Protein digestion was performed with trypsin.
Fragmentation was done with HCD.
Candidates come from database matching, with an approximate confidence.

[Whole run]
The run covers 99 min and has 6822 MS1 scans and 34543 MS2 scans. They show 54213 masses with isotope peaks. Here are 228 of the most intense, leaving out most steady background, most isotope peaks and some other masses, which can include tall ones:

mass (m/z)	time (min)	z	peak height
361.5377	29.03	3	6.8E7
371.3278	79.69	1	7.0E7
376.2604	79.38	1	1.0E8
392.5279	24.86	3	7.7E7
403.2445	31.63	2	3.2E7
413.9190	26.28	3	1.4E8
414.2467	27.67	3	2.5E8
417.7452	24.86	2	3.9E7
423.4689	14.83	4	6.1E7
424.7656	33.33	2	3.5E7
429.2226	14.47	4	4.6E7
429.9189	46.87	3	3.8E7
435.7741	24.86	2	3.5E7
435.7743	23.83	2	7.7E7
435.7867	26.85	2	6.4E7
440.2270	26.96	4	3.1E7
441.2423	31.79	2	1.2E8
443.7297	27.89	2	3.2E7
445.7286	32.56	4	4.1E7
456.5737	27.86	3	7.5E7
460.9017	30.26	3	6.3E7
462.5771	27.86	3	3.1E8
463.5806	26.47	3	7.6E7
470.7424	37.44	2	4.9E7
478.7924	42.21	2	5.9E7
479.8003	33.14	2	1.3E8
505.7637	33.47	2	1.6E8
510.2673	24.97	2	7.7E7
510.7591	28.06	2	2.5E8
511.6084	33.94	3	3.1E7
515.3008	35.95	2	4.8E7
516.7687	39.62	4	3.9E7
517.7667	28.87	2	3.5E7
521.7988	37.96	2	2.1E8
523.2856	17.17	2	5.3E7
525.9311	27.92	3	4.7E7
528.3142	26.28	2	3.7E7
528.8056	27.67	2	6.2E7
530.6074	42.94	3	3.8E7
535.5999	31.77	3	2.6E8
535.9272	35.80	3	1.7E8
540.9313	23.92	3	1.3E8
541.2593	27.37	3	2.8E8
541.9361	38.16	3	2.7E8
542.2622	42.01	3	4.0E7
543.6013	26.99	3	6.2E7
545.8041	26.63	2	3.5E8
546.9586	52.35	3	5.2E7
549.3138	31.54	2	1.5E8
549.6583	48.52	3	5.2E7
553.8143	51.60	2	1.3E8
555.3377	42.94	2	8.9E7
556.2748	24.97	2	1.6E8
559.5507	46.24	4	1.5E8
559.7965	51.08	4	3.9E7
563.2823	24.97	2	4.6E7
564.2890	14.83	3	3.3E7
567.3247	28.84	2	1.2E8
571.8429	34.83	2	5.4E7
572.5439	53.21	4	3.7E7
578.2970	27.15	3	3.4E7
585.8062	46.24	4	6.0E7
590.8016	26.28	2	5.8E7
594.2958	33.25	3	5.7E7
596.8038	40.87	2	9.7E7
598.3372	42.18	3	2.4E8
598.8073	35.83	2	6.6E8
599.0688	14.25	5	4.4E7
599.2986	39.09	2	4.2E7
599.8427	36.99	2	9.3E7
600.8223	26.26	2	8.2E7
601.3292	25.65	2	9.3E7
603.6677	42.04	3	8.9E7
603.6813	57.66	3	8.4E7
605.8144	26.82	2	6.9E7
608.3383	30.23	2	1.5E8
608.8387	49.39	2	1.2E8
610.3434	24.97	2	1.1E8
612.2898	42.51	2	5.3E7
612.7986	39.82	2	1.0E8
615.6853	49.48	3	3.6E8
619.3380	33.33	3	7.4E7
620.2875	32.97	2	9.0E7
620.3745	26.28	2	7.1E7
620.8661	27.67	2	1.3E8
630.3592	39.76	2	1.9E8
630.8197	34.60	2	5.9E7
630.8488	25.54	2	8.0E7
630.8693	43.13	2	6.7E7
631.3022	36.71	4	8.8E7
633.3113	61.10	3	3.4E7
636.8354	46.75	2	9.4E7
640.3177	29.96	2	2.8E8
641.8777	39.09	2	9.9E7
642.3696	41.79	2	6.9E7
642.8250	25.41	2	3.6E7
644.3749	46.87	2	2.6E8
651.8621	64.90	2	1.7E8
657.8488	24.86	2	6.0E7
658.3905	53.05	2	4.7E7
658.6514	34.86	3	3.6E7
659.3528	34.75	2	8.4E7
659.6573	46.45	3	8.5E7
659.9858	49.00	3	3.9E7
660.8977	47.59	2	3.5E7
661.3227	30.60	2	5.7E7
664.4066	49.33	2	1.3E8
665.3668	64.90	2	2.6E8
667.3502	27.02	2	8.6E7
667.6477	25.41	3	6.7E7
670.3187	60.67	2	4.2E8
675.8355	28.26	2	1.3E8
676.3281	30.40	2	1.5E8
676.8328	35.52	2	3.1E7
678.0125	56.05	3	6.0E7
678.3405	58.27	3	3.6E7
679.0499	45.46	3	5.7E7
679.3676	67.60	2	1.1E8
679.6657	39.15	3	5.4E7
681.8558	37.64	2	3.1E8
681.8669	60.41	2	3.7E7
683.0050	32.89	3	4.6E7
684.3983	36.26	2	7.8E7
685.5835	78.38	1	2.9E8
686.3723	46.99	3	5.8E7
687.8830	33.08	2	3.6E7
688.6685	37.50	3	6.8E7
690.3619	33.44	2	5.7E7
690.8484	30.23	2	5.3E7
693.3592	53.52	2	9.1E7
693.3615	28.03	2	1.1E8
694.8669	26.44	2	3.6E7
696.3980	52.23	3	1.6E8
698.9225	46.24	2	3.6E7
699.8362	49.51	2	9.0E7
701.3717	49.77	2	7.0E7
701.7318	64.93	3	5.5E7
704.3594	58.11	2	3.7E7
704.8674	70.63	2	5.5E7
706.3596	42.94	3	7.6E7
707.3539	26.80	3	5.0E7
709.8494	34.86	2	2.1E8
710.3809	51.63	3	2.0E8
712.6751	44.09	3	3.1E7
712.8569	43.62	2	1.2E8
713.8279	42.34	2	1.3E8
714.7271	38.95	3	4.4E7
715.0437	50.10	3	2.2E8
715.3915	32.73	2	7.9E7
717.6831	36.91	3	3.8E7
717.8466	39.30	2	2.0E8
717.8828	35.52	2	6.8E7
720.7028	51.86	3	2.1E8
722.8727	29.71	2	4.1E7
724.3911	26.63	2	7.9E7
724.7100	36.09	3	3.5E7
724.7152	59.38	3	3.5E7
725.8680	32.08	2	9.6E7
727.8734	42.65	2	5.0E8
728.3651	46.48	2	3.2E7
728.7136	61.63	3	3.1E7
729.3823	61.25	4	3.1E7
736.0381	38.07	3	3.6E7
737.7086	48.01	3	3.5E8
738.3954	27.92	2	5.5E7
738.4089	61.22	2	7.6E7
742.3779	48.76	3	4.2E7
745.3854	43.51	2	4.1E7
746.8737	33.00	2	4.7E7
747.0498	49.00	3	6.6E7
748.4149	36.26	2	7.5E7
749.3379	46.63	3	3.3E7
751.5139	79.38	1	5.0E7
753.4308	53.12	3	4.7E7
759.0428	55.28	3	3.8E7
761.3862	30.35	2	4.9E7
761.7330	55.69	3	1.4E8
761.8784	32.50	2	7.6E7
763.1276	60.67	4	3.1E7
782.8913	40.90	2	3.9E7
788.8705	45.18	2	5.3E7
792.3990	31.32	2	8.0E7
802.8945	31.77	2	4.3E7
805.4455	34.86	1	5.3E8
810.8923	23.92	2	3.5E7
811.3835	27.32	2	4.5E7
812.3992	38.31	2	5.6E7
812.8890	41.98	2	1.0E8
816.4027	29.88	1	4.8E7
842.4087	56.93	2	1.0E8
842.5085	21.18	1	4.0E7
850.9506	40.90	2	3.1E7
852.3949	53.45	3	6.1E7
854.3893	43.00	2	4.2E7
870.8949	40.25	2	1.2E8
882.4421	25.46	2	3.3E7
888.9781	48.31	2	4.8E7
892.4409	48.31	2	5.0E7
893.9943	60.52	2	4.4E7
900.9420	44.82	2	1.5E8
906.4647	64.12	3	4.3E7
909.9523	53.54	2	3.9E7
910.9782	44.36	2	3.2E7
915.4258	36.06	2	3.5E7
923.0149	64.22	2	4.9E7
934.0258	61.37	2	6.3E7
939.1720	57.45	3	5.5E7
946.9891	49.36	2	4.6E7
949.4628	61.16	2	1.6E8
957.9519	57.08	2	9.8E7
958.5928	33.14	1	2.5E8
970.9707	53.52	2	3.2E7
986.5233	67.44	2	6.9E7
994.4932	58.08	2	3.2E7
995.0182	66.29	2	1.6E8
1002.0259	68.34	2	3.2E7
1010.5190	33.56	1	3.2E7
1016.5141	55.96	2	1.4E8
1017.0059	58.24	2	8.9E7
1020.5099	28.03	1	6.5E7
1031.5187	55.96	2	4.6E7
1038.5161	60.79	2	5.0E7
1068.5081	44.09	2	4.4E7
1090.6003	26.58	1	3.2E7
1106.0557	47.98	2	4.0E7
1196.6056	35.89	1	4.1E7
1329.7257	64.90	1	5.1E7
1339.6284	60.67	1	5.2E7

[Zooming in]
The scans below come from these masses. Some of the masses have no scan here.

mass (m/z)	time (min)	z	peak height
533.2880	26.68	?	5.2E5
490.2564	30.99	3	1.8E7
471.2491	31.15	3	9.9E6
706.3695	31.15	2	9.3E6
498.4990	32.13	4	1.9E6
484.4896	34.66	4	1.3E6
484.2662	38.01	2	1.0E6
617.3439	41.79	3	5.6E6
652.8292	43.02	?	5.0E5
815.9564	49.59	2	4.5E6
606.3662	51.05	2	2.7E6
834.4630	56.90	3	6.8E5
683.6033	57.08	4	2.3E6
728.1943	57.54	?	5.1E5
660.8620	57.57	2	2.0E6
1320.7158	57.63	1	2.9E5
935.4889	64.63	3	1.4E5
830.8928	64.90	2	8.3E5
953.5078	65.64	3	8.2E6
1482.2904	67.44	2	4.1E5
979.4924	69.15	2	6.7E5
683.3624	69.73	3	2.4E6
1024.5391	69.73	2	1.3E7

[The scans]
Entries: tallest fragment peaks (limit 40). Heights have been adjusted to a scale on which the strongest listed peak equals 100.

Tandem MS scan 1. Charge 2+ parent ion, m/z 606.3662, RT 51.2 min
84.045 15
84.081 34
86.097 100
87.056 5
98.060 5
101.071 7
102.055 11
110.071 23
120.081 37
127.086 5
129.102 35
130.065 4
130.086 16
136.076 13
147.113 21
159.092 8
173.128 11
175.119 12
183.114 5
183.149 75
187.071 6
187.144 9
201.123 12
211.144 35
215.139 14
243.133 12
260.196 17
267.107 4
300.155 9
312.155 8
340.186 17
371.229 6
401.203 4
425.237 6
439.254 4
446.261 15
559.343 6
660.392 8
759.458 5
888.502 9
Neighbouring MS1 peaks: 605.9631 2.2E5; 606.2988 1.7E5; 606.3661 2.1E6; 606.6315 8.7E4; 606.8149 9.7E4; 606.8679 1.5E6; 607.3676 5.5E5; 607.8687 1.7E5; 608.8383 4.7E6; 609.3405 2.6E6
Fragment ions: L/I immonium at 86.097, a2 at 183.149, y1-H2O at 129.102, b2 at 211.144, K-NH3 immonium at 84.081, y1 at 147.113, y2 at 260.196, internal PIE at 340.186, y1-NH3 at 130.086, y4 at 446.261, E-H2O immonium at 84.045, internal TI at 215.139, internal IE at 243.133, internal VT at 201.123, internal VT-CO at 173.128, E immonium at 102.055, internal IGE at 300.155, internal TI-CO at 187.144, y8 at 888.502, y6 at 660.392, y5 at 559.343, internal GE at 187.071, y3-H2O at 371.229, y7 at 759.458, internal VT-H2O at 183.114, internal PIEV at 439.254, internal TIGE at 401.203
Leading candidate: LPIEVTIGELK - 80%; or IPIEVTIGELK - 15%
Mass alone cannot separate the I and L versions.

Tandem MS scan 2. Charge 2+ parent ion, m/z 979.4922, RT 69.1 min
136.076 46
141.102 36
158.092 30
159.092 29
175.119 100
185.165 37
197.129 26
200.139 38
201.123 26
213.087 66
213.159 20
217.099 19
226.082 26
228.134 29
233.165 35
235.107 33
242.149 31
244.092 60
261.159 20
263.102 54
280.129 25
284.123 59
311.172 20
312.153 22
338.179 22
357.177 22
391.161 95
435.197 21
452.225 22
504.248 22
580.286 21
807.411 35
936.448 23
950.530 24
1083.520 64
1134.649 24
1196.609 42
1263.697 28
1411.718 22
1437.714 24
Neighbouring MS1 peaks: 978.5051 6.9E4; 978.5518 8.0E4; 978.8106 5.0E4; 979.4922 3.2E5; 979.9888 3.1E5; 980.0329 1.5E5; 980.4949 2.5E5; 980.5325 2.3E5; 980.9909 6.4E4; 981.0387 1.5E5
Fragment ions: y1 at 175.119, b3 at 391.161, y8 at 1083.520, internal DQ at 244.092, b2 at 263.102, Y immonium at 136.076, y9 at 1196.609, internal NL-CO at 200.139, y6 at 807.411, internal IF-CO at 233.165, a2 at 235.107, internal LQ at 242.149, y1-NH3 at 158.092, internal NL at 228.134, y7 at 936.448, internal ENL at 357.177, y3 at 452.225, y11 at 1411.718, internal IFEN at 504.248, y2 at 338.179, y3-NH3 at 435.197, y4 at 580.286, internal IF at 261.159
Leading candidate: FDQRSKIFENLQNYR - 90%

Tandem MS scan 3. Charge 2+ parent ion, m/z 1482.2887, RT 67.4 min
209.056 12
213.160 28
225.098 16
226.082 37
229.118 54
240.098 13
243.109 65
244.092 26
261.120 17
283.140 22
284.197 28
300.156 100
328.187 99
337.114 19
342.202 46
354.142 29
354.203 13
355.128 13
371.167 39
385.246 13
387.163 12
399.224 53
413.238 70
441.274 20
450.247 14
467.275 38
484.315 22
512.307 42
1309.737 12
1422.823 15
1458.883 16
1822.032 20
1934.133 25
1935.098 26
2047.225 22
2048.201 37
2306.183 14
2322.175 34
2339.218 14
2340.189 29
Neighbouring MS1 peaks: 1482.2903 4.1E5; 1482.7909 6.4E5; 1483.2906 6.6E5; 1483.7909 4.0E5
Fragment ions: internal DLA at 300.156, b3 at 328.187, internal LDLA at 413.238, y2-H2O at 243.109, internal LDL at 342.202, b5 at 512.307, y3-H2O at 371.167, internal PVNR at 467.275, y21-NH3 at 2322.175, b2 at 213.160, y2-NH3 at 244.092, a5 at 484.315, internal PGQ at 283.140, b4 at 441.274, y2 at 261.120, y21 at 2339.218, internal SGNQ at 387.163
Leading candidate: VLDLAIPVNRPGQLQSFLLSGNQNQQN - 60%

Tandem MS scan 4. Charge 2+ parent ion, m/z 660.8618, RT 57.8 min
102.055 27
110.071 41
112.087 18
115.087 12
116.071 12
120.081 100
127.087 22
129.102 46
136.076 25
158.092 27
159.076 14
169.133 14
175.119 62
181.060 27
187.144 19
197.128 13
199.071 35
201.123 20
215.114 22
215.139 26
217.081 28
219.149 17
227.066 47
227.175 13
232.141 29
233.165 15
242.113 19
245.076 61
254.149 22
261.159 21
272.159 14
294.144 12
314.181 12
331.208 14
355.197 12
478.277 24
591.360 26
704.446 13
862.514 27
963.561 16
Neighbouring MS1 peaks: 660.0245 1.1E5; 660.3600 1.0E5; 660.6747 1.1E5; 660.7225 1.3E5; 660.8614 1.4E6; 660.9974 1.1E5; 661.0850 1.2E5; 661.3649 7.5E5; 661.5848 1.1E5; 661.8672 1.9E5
Fragment ions: F immonium at 120.081, y1 at 175.119, b2 at 245.076, b2-H2O at 227.066, y2 at 232.141, a2 at 217.081, y8 at 862.514, y1-NH3 at 158.092, a1 at 102.055, internal LT at 215.139, y5 at 591.360, y4 at 478.277, y2-NH3 at 215.114, internal LTG-H2O at 254.149, internal LF at 261.159, internal LT-CO at 187.144, R-NH3 immonium at 112.087, y9 at 963.561, internal LF-CO at 233.165, y3 at 331.208, internal TG at 159.076, internal LTG at 272.159, internal IL at 227.175, internal LT-H2O at 197.128, y6 at 704.446, y3-NH3 at 314.181
Leading candidate: EDLTGTILFVGR - 99%

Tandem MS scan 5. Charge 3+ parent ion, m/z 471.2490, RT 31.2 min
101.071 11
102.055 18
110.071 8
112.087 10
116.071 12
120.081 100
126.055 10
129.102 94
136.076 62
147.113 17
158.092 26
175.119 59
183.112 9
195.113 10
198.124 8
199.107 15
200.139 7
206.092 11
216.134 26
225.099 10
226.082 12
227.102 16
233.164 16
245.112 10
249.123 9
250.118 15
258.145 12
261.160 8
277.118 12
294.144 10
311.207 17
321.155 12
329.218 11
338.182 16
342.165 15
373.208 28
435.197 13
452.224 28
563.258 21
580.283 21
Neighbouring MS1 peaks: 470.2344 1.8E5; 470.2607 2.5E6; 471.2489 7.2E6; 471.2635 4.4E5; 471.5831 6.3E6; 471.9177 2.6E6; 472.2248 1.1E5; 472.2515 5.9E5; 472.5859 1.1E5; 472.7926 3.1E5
Against scan 2, this peptide measures about 546.24 Da lighter. Shared peaks include that scan's y1, y2, y3 and y4.
Fragment ions: F immonium at 120.081, Y immonium at 136.076, y1 at 175.119, y3 at 452.224, b2 at 216.134, y1-NH3 at 158.092, y4-NH3 at 563.258, y4 at 580.283, E immonium at 102.055, b3-H2O at 311.207, internal IF-CO at 233.164, y2 at 338.182, b2-NH3 at 199.107, y3-NH3 at 435.197, y2-NH3 at 321.155, internal FE at 277.118, Q immonium at 101.071, b3 at 329.218, R-NH3 immonium at 112.087, internal FE-CO at 249.123, b2-H2O at 198.124, internal IF at 261.160
Leading candidate: SKIFENLQNYR - 99%

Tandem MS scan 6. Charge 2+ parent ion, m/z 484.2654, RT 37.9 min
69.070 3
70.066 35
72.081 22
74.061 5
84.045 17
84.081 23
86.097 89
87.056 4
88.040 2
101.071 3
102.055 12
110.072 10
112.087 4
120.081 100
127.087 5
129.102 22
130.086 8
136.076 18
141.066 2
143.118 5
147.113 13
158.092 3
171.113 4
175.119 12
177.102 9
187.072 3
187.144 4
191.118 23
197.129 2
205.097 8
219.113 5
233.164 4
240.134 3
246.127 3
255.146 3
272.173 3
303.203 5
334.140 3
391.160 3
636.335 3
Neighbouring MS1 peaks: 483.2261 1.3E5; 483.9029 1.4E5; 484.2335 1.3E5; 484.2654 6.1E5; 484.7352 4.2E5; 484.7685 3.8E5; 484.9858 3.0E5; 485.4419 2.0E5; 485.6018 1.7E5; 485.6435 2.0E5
Fragment ions: F immonium at 120.081, L/I immonium at 86.097, K-NH3 immonium at 84.081, a2 at 191.118, y1-H2O at 129.102, V immonium at 72.081, E-H2O immonium at 84.045, y1 at 147.113, E immonium at 102.055, internal GF-CO at 177.102, y1-NH3 at 130.086, internal GF at 205.097, b2 at 219.113, y3 at 303.203, internal IG-CO at 143.118, internal IG at 171.113, internal EG at 187.072, internal GFE at 334.140, y6 at 636.335, internal GFEG at 391.160
Leading candidate: AFIGFEGVK - 45%

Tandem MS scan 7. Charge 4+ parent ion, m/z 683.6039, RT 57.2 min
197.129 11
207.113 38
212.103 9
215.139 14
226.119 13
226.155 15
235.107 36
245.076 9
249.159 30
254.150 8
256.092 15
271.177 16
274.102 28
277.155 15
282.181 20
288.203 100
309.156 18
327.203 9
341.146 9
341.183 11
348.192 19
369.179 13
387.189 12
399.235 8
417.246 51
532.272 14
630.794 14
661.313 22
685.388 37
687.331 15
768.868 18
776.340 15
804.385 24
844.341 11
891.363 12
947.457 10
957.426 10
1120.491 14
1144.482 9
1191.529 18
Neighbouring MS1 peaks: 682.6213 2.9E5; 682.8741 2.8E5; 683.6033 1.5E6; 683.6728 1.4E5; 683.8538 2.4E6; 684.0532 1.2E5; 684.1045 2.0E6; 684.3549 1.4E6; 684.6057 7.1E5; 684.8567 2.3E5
Fragment ions: y2 at 288.203, y3 at 417.246, internal AY-CO at 207.113, b6 at 685.388, internal AY at 235.107, internal YL-CO at 249.159, b3 at 274.102, y13++ at 804.385, y5 at 661.313, internal LPA at 282.181, internal IAY at 348.192, y12++ at 768.868, y2-NH3 at 271.177, internal YL at 277.155, y6 at 776.340, y11++ at 687.331, b3-H2O at 256.092, y4 at 532.272, y10++ at 630.794, internal TI at 215.139, internal PAG at 226.119, b4-H2O at 369.179, y7 at 891.363, b4 at 387.189, internal TI-H2O at 197.129, y9-NH3 at 1144.482, internal DE at 245.076, internal LVN at 327.203, y3-H2O at 399.235
Leading candidate: GDTIK[Carbamidomethyl]LPAGTIAYLVNRDDEDELR - 70%

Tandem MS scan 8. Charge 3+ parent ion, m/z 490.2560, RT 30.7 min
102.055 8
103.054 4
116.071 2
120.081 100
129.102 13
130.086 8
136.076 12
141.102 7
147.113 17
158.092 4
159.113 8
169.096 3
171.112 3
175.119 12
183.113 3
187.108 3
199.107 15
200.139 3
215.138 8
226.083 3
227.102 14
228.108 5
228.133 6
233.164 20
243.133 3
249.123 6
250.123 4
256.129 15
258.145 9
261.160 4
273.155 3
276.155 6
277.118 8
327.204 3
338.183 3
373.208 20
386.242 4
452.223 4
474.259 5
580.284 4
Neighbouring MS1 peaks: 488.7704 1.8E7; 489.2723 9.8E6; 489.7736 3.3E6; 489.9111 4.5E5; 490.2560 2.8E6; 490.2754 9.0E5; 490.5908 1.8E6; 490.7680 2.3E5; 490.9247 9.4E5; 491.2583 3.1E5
Fragment ions: F immonium at 120.081, internal IF-CO at 233.164, b2-NH3 at 256.129, Y immonium at 136.076, y1 at 175.119, E immonium at 102.055, internal FE at 277.118, internal FE-CO at 249.123, internal NL at 228.133, b3 at 386.242, y1-NH3 at 158.092, internal IF at 261.160, y3 at 452.223, y4 at 580.284, y2 at 338.183, b2 at 273.155, internal NL-CO at 200.139
Leading candidate: SK[Carbamidomethyl]IFENLQNYR - 45%; or [Carbamidomethyl]-SKIFENLQNYR - 25%
These differ only in where the modification sits.

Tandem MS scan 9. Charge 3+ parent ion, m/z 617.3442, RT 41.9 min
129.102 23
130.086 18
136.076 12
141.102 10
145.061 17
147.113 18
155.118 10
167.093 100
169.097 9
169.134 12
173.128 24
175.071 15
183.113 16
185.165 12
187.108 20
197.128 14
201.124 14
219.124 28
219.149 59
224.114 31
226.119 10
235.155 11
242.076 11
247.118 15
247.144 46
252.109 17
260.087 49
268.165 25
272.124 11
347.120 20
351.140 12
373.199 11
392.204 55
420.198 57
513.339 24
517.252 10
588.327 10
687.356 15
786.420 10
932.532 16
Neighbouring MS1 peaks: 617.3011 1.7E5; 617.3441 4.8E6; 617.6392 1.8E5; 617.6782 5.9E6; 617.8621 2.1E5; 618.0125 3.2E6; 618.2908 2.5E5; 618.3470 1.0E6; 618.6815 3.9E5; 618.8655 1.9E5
Fragment ions: a2 at 173.128, y5 at 513.339, y1-H2O at 129.102, y1 at 147.113, y1-NH3 at 130.086, y9 at 932.532, b2-H2O at 183.113, b2 at 201.124
Leading candidate: LSSGDVFVIPAGH[Carbamidomethyl]PVAVK - 35%

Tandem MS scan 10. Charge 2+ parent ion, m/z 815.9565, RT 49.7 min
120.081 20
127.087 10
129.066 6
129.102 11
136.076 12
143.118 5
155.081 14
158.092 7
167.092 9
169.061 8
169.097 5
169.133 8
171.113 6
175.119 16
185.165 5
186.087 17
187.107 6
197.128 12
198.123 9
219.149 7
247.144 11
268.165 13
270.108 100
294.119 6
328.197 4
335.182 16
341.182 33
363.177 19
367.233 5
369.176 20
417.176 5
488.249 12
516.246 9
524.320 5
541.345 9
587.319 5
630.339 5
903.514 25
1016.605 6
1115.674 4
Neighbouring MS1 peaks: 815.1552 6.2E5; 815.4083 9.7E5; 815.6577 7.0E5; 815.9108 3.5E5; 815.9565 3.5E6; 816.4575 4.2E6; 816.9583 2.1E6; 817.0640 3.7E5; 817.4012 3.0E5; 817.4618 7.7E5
Fragment ions: b3 at 270.108, a4 at 341.182, y9 at 903.514, F immonium at 120.081, b4 at 369.176, internal PAGH at 363.177, y1 at 175.119, b2 at 155.081, internal PVA at 268.165, a5 at 488.249, internal PV at 197.128, internal VF at 247.144, a2 at 127.087, b5 at 516.246, y5 at 541.345, internal PV-CO at 169.133, y1-NH3 at 158.092, internal VF-CO at 219.149, internal AG at 129.066, y10 at 1016.605, internal VA at 171.113, internal PA at 169.097, internal PVAV at 367.233, internal VA-CO at 143.118, y5-NH3 at 524.320, y11 at 1115.674, y3-NH3 at 328.197
Leading candidate: PGDVFVIPAGHPVAVR - 99%

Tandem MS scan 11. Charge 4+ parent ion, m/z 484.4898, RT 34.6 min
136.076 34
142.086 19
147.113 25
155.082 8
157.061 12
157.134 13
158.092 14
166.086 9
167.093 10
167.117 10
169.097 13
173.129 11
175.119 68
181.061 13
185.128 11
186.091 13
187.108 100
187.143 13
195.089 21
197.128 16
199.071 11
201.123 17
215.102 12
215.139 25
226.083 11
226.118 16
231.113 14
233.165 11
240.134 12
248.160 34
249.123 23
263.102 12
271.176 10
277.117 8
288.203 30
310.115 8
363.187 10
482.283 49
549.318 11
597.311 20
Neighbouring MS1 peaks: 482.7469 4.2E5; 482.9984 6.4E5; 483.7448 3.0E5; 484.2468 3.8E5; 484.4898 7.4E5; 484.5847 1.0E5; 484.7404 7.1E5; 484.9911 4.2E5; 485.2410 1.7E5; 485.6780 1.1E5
Fragment ions: y1 at 175.119, y4 at 482.283, y2 at 288.203, y5 at 597.311, y1-NH3 at 158.092, y2-NH3 at 271.176, internal N[Deamidated]GH at 310.115
Leading candidate: SNKFQTLFENEN[Deamidated]GHIR - 55%

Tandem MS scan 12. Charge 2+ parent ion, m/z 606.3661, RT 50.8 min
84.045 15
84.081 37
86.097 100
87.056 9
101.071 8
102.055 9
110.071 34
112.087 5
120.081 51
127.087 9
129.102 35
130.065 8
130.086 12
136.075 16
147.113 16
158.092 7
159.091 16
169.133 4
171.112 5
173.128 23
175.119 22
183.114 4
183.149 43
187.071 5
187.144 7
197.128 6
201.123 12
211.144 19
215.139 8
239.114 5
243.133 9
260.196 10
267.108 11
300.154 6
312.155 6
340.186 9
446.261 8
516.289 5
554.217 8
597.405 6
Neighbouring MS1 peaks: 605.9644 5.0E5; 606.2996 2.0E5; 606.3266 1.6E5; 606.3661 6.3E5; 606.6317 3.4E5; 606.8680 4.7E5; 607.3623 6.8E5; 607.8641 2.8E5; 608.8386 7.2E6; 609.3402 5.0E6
Fragment ions: L/I immonium at 86.097, a2 at 183.149, K-NH3 immonium at 84.081, y1-H2O at 129.102, b2 at 211.144, y1 at 147.113, E-H2O immonium at 84.045, y1-NH3 at 130.086, y2 at 260.196, internal PIE at 340.186, E immonium at 102.055, y4 at 446.261, internal IGE at 300.154
Leading candidate: LPIEVTIGELK - 75%; or IPIEVTIGELK - 15%
Mass alone cannot separate the I and L versions.

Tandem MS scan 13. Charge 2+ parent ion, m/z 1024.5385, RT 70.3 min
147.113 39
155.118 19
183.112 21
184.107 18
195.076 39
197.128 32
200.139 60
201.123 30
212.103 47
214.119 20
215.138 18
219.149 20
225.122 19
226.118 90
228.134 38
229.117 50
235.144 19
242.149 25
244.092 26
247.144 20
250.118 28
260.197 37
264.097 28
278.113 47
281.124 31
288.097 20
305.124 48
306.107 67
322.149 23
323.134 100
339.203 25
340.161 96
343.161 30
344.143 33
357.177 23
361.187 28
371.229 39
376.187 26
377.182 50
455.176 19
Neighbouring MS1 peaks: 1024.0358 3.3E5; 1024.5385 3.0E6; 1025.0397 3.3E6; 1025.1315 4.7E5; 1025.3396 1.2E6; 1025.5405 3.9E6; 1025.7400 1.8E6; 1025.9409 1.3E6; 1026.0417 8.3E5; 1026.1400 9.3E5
Fragment ions: b3-NH3 at 323.134, b3 at 340.161, internal VNY at 377.182, b2 at 212.103, y1 at 147.113, y3-H2O at 371.229, b2-NH3 at 195.076, y2 at 260.197, internal DLD at 344.143, internal FVN at 361.187, internal DIF at 376.187, internal PQL at 339.203, b3-H2O at 322.149, internal LQD at 357.177, a2 at 184.107
Leading candidate: NPQLQDLDIFVNYVEIK - 90%

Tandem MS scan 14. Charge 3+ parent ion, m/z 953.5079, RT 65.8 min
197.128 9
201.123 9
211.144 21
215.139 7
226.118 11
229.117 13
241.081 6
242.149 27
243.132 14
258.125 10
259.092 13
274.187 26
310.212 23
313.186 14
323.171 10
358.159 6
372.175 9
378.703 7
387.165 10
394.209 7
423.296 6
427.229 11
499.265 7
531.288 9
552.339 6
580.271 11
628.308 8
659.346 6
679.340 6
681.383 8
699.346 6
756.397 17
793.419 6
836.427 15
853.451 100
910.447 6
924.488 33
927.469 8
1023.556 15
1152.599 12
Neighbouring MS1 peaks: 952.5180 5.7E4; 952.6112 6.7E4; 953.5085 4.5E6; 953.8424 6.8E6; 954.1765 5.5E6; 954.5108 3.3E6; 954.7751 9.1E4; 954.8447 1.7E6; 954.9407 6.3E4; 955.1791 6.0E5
Fragment ions: none made
Leading candidate: unassigned

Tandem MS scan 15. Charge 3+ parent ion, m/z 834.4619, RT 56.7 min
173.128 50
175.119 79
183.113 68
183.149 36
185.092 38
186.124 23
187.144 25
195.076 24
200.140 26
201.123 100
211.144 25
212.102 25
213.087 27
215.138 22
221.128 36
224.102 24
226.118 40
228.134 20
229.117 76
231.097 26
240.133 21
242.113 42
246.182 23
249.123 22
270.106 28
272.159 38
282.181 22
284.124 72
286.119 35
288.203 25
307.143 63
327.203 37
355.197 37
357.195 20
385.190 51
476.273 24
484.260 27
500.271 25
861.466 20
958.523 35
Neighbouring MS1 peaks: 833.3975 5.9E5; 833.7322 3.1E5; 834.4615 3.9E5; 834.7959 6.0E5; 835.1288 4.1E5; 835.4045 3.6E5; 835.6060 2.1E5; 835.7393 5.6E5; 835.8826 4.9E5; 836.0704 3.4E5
Fragment ions: a2 at 201.123, b2 at 229.117, internal PGMV at 385.190, internal PSG at 242.113, internal TGI at 272.159, internal PSGL at 355.197, y9 at 958.523, internal PGMVV at 484.260, b5 at 500.271, internal PSG-H2O at 224.102, y4 at 476.273, y2 at 246.182, y8 at 861.466
Leading candidate: VETGIIKPGMVVTFAPSGLQTEVK - 90%

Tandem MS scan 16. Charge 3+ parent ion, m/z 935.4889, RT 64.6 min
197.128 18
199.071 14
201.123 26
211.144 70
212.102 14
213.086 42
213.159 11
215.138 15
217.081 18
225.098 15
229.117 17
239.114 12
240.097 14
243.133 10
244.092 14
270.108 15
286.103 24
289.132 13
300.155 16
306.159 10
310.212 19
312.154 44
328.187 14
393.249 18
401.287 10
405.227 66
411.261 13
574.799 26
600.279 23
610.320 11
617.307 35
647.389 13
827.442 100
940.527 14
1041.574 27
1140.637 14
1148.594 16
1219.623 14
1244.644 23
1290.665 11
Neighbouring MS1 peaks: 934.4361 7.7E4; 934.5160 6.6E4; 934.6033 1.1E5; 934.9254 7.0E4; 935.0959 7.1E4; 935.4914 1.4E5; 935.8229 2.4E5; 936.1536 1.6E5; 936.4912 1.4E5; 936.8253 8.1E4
Fragment ions: y7 at 827.442, b2 at 211.144, y3 at 405.227, internal PDV at 312.154, internal PD at 213.086, y5 at 617.307, y9 at 1041.574, b11++ at 574.799, internal VT at 201.123, y5-NH3 at 600.279, b3 at 310.212, internal TL-H2O at 197.128, internal TD at 217.081, b4-H2O at 393.249, y5-H2O++ at 300.155, b11 at 1148.594, internal HS at 225.098, internal TL at 215.138, internal TD-H2O at 199.071, y8 at 940.527, internal GDA at 244.092, y10 at 1140.637, b12 at 1219.623, y2-NH3 at 289.132, b6 at 647.389, b4 at 411.261, b13 at 1290.665, internal LV at 213.159, b12++ at 610.320, y2 at 306.159, internal LE at 243.133
Leading candidate: PLVTVHSLEGDAATDSAVTLPIPDVMR - 99%

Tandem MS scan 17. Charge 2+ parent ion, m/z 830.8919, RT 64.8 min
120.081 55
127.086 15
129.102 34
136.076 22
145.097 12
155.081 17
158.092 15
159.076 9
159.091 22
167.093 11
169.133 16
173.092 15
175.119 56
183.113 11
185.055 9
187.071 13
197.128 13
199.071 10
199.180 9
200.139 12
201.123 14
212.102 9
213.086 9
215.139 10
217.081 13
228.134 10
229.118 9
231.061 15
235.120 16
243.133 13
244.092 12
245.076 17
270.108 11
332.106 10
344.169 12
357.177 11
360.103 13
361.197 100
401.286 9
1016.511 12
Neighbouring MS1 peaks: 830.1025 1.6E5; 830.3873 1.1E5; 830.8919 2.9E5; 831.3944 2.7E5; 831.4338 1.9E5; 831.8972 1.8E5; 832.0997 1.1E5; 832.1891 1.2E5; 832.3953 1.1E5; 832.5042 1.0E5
Fragment ions: y2 at 361.197, y1 at 175.119, W immonium at 159.091, b2-H2O at 155.081, y1-NH3 at 158.092, b2 at 173.092, internal DDE at 360.103, y8 at 1016.511, a2 at 145.097, y2-NH3 at 344.169, internal LEN at 357.177, b3-H2O at 270.108, internal TDD at 332.106
Leading candidate: ATDDEILENIADWR - 65%

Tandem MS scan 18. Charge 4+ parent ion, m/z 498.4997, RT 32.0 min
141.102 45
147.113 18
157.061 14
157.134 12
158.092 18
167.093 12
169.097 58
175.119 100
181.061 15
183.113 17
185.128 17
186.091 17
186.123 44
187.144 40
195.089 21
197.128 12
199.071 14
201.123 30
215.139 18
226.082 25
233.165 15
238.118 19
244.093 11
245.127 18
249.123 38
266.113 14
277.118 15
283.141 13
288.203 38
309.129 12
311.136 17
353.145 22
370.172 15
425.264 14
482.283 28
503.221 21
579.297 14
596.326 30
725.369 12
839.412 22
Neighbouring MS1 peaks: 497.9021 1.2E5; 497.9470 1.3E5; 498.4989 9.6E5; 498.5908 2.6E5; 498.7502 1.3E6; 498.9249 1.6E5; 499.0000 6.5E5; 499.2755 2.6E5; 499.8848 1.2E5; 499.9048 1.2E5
Fragment ions: y1 at 175.119, y2 at 288.203, y5 at 596.326, y4 at 482.283, y7 at 839.412, y1-NH3 at 158.092, b3-NH3 at 370.172, y3 at 425.264, y5-NH3 at 579.297, y6 at 725.369, internal NGH at 309.129
Leading candidate: [Carbamidomethyl]-SNKFQTLFENENGHIR - 30%; or SNK[Carbamidomethyl]FQTLFENENGHIR - 5%
These differ only in where the modification sits.

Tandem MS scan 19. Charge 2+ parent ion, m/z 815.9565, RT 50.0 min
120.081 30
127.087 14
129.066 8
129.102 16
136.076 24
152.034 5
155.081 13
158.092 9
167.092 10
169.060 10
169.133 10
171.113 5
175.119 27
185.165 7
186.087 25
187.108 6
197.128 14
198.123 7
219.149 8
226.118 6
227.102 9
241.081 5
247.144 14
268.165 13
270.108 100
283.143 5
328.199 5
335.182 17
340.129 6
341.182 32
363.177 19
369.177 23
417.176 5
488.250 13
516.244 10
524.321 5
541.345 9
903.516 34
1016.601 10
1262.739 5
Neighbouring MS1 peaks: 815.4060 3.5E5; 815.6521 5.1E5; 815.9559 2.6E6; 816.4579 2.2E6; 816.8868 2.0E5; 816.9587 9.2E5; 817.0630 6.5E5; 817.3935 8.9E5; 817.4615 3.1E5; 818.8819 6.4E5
The same precursor as scan 10 and at about the same time. Shared peaks include that scan's b2, b3, b4, b5, y1, y5, y9 and y10.
Fragment ions: b3 at 270.108, y9 at 903.516, a4 at 341.182, F immonium at 120.081, y1 at 175.119, b4 at 369.177, internal PAGH at 363.177, internal VF at 247.144, internal PV at 197.128, a2 at 127.087, a5 at 488.250, b2 at 155.081, internal PVA at 268.165, internal PV-CO at 169.133, y10 at 1016.601, b5 at 516.244, y1-NH3 at 158.092, y5 at 541.345, internal AG at 129.066, internal VF-CO at 219.149, internal PAG at 226.118, y3-NH3 at 328.199, y5-NH3 at 524.321, y12 at 1262.739, internal VA at 171.113
Leading candidate: PGDVFVIPAGHPVAVR - 99%

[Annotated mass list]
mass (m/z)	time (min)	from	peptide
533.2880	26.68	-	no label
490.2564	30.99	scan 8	SK[Carbamidomethyl]IFENLQNYR (only a guess)
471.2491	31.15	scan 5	SKIFENLQNYR
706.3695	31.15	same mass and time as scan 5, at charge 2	SKIFENLQNYR
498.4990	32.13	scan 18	[Carbamidomethyl]-SNKFQTLFENENGHIR (only a guess)
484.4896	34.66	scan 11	SNKFQTLFENEN[Deamidated]GHIR (uncertain)
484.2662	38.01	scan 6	AFIGFEGVK (only a guess)
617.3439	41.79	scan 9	LSSGDVFVIPAGH[Carbamidomethyl]PVAVK (only a guess)
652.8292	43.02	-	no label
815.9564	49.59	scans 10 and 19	PGDVFVIPAGHPVAVR
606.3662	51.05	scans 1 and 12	LPIEVTIGELK (I or L uncertain)
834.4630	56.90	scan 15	VETGIIKPGMVVTFAPSGLQTEVK
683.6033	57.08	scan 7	GDTIK[Carbamidomethyl]LPAGTIAYLVNRDDEDELR (uncertain)
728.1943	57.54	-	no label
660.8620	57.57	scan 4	EDLTGTILFVGR
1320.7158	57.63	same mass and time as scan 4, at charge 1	EDLTGTILFVGR
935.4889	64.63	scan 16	PLVTVHSLEGDAATDSAVTLPIPDVMR
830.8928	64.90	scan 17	ATDDEILENIADWR (uncertain)
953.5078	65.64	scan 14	no label
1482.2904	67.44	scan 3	VLDLAIPVNRPGQLQSFLLSGNQNQQN (uncertain)
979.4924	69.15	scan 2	FDQRSKIFENLQNYR
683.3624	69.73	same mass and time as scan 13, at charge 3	NPQLQDLDIFVNYVEIK
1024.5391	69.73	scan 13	NPQLQDLDIFVNYVEIK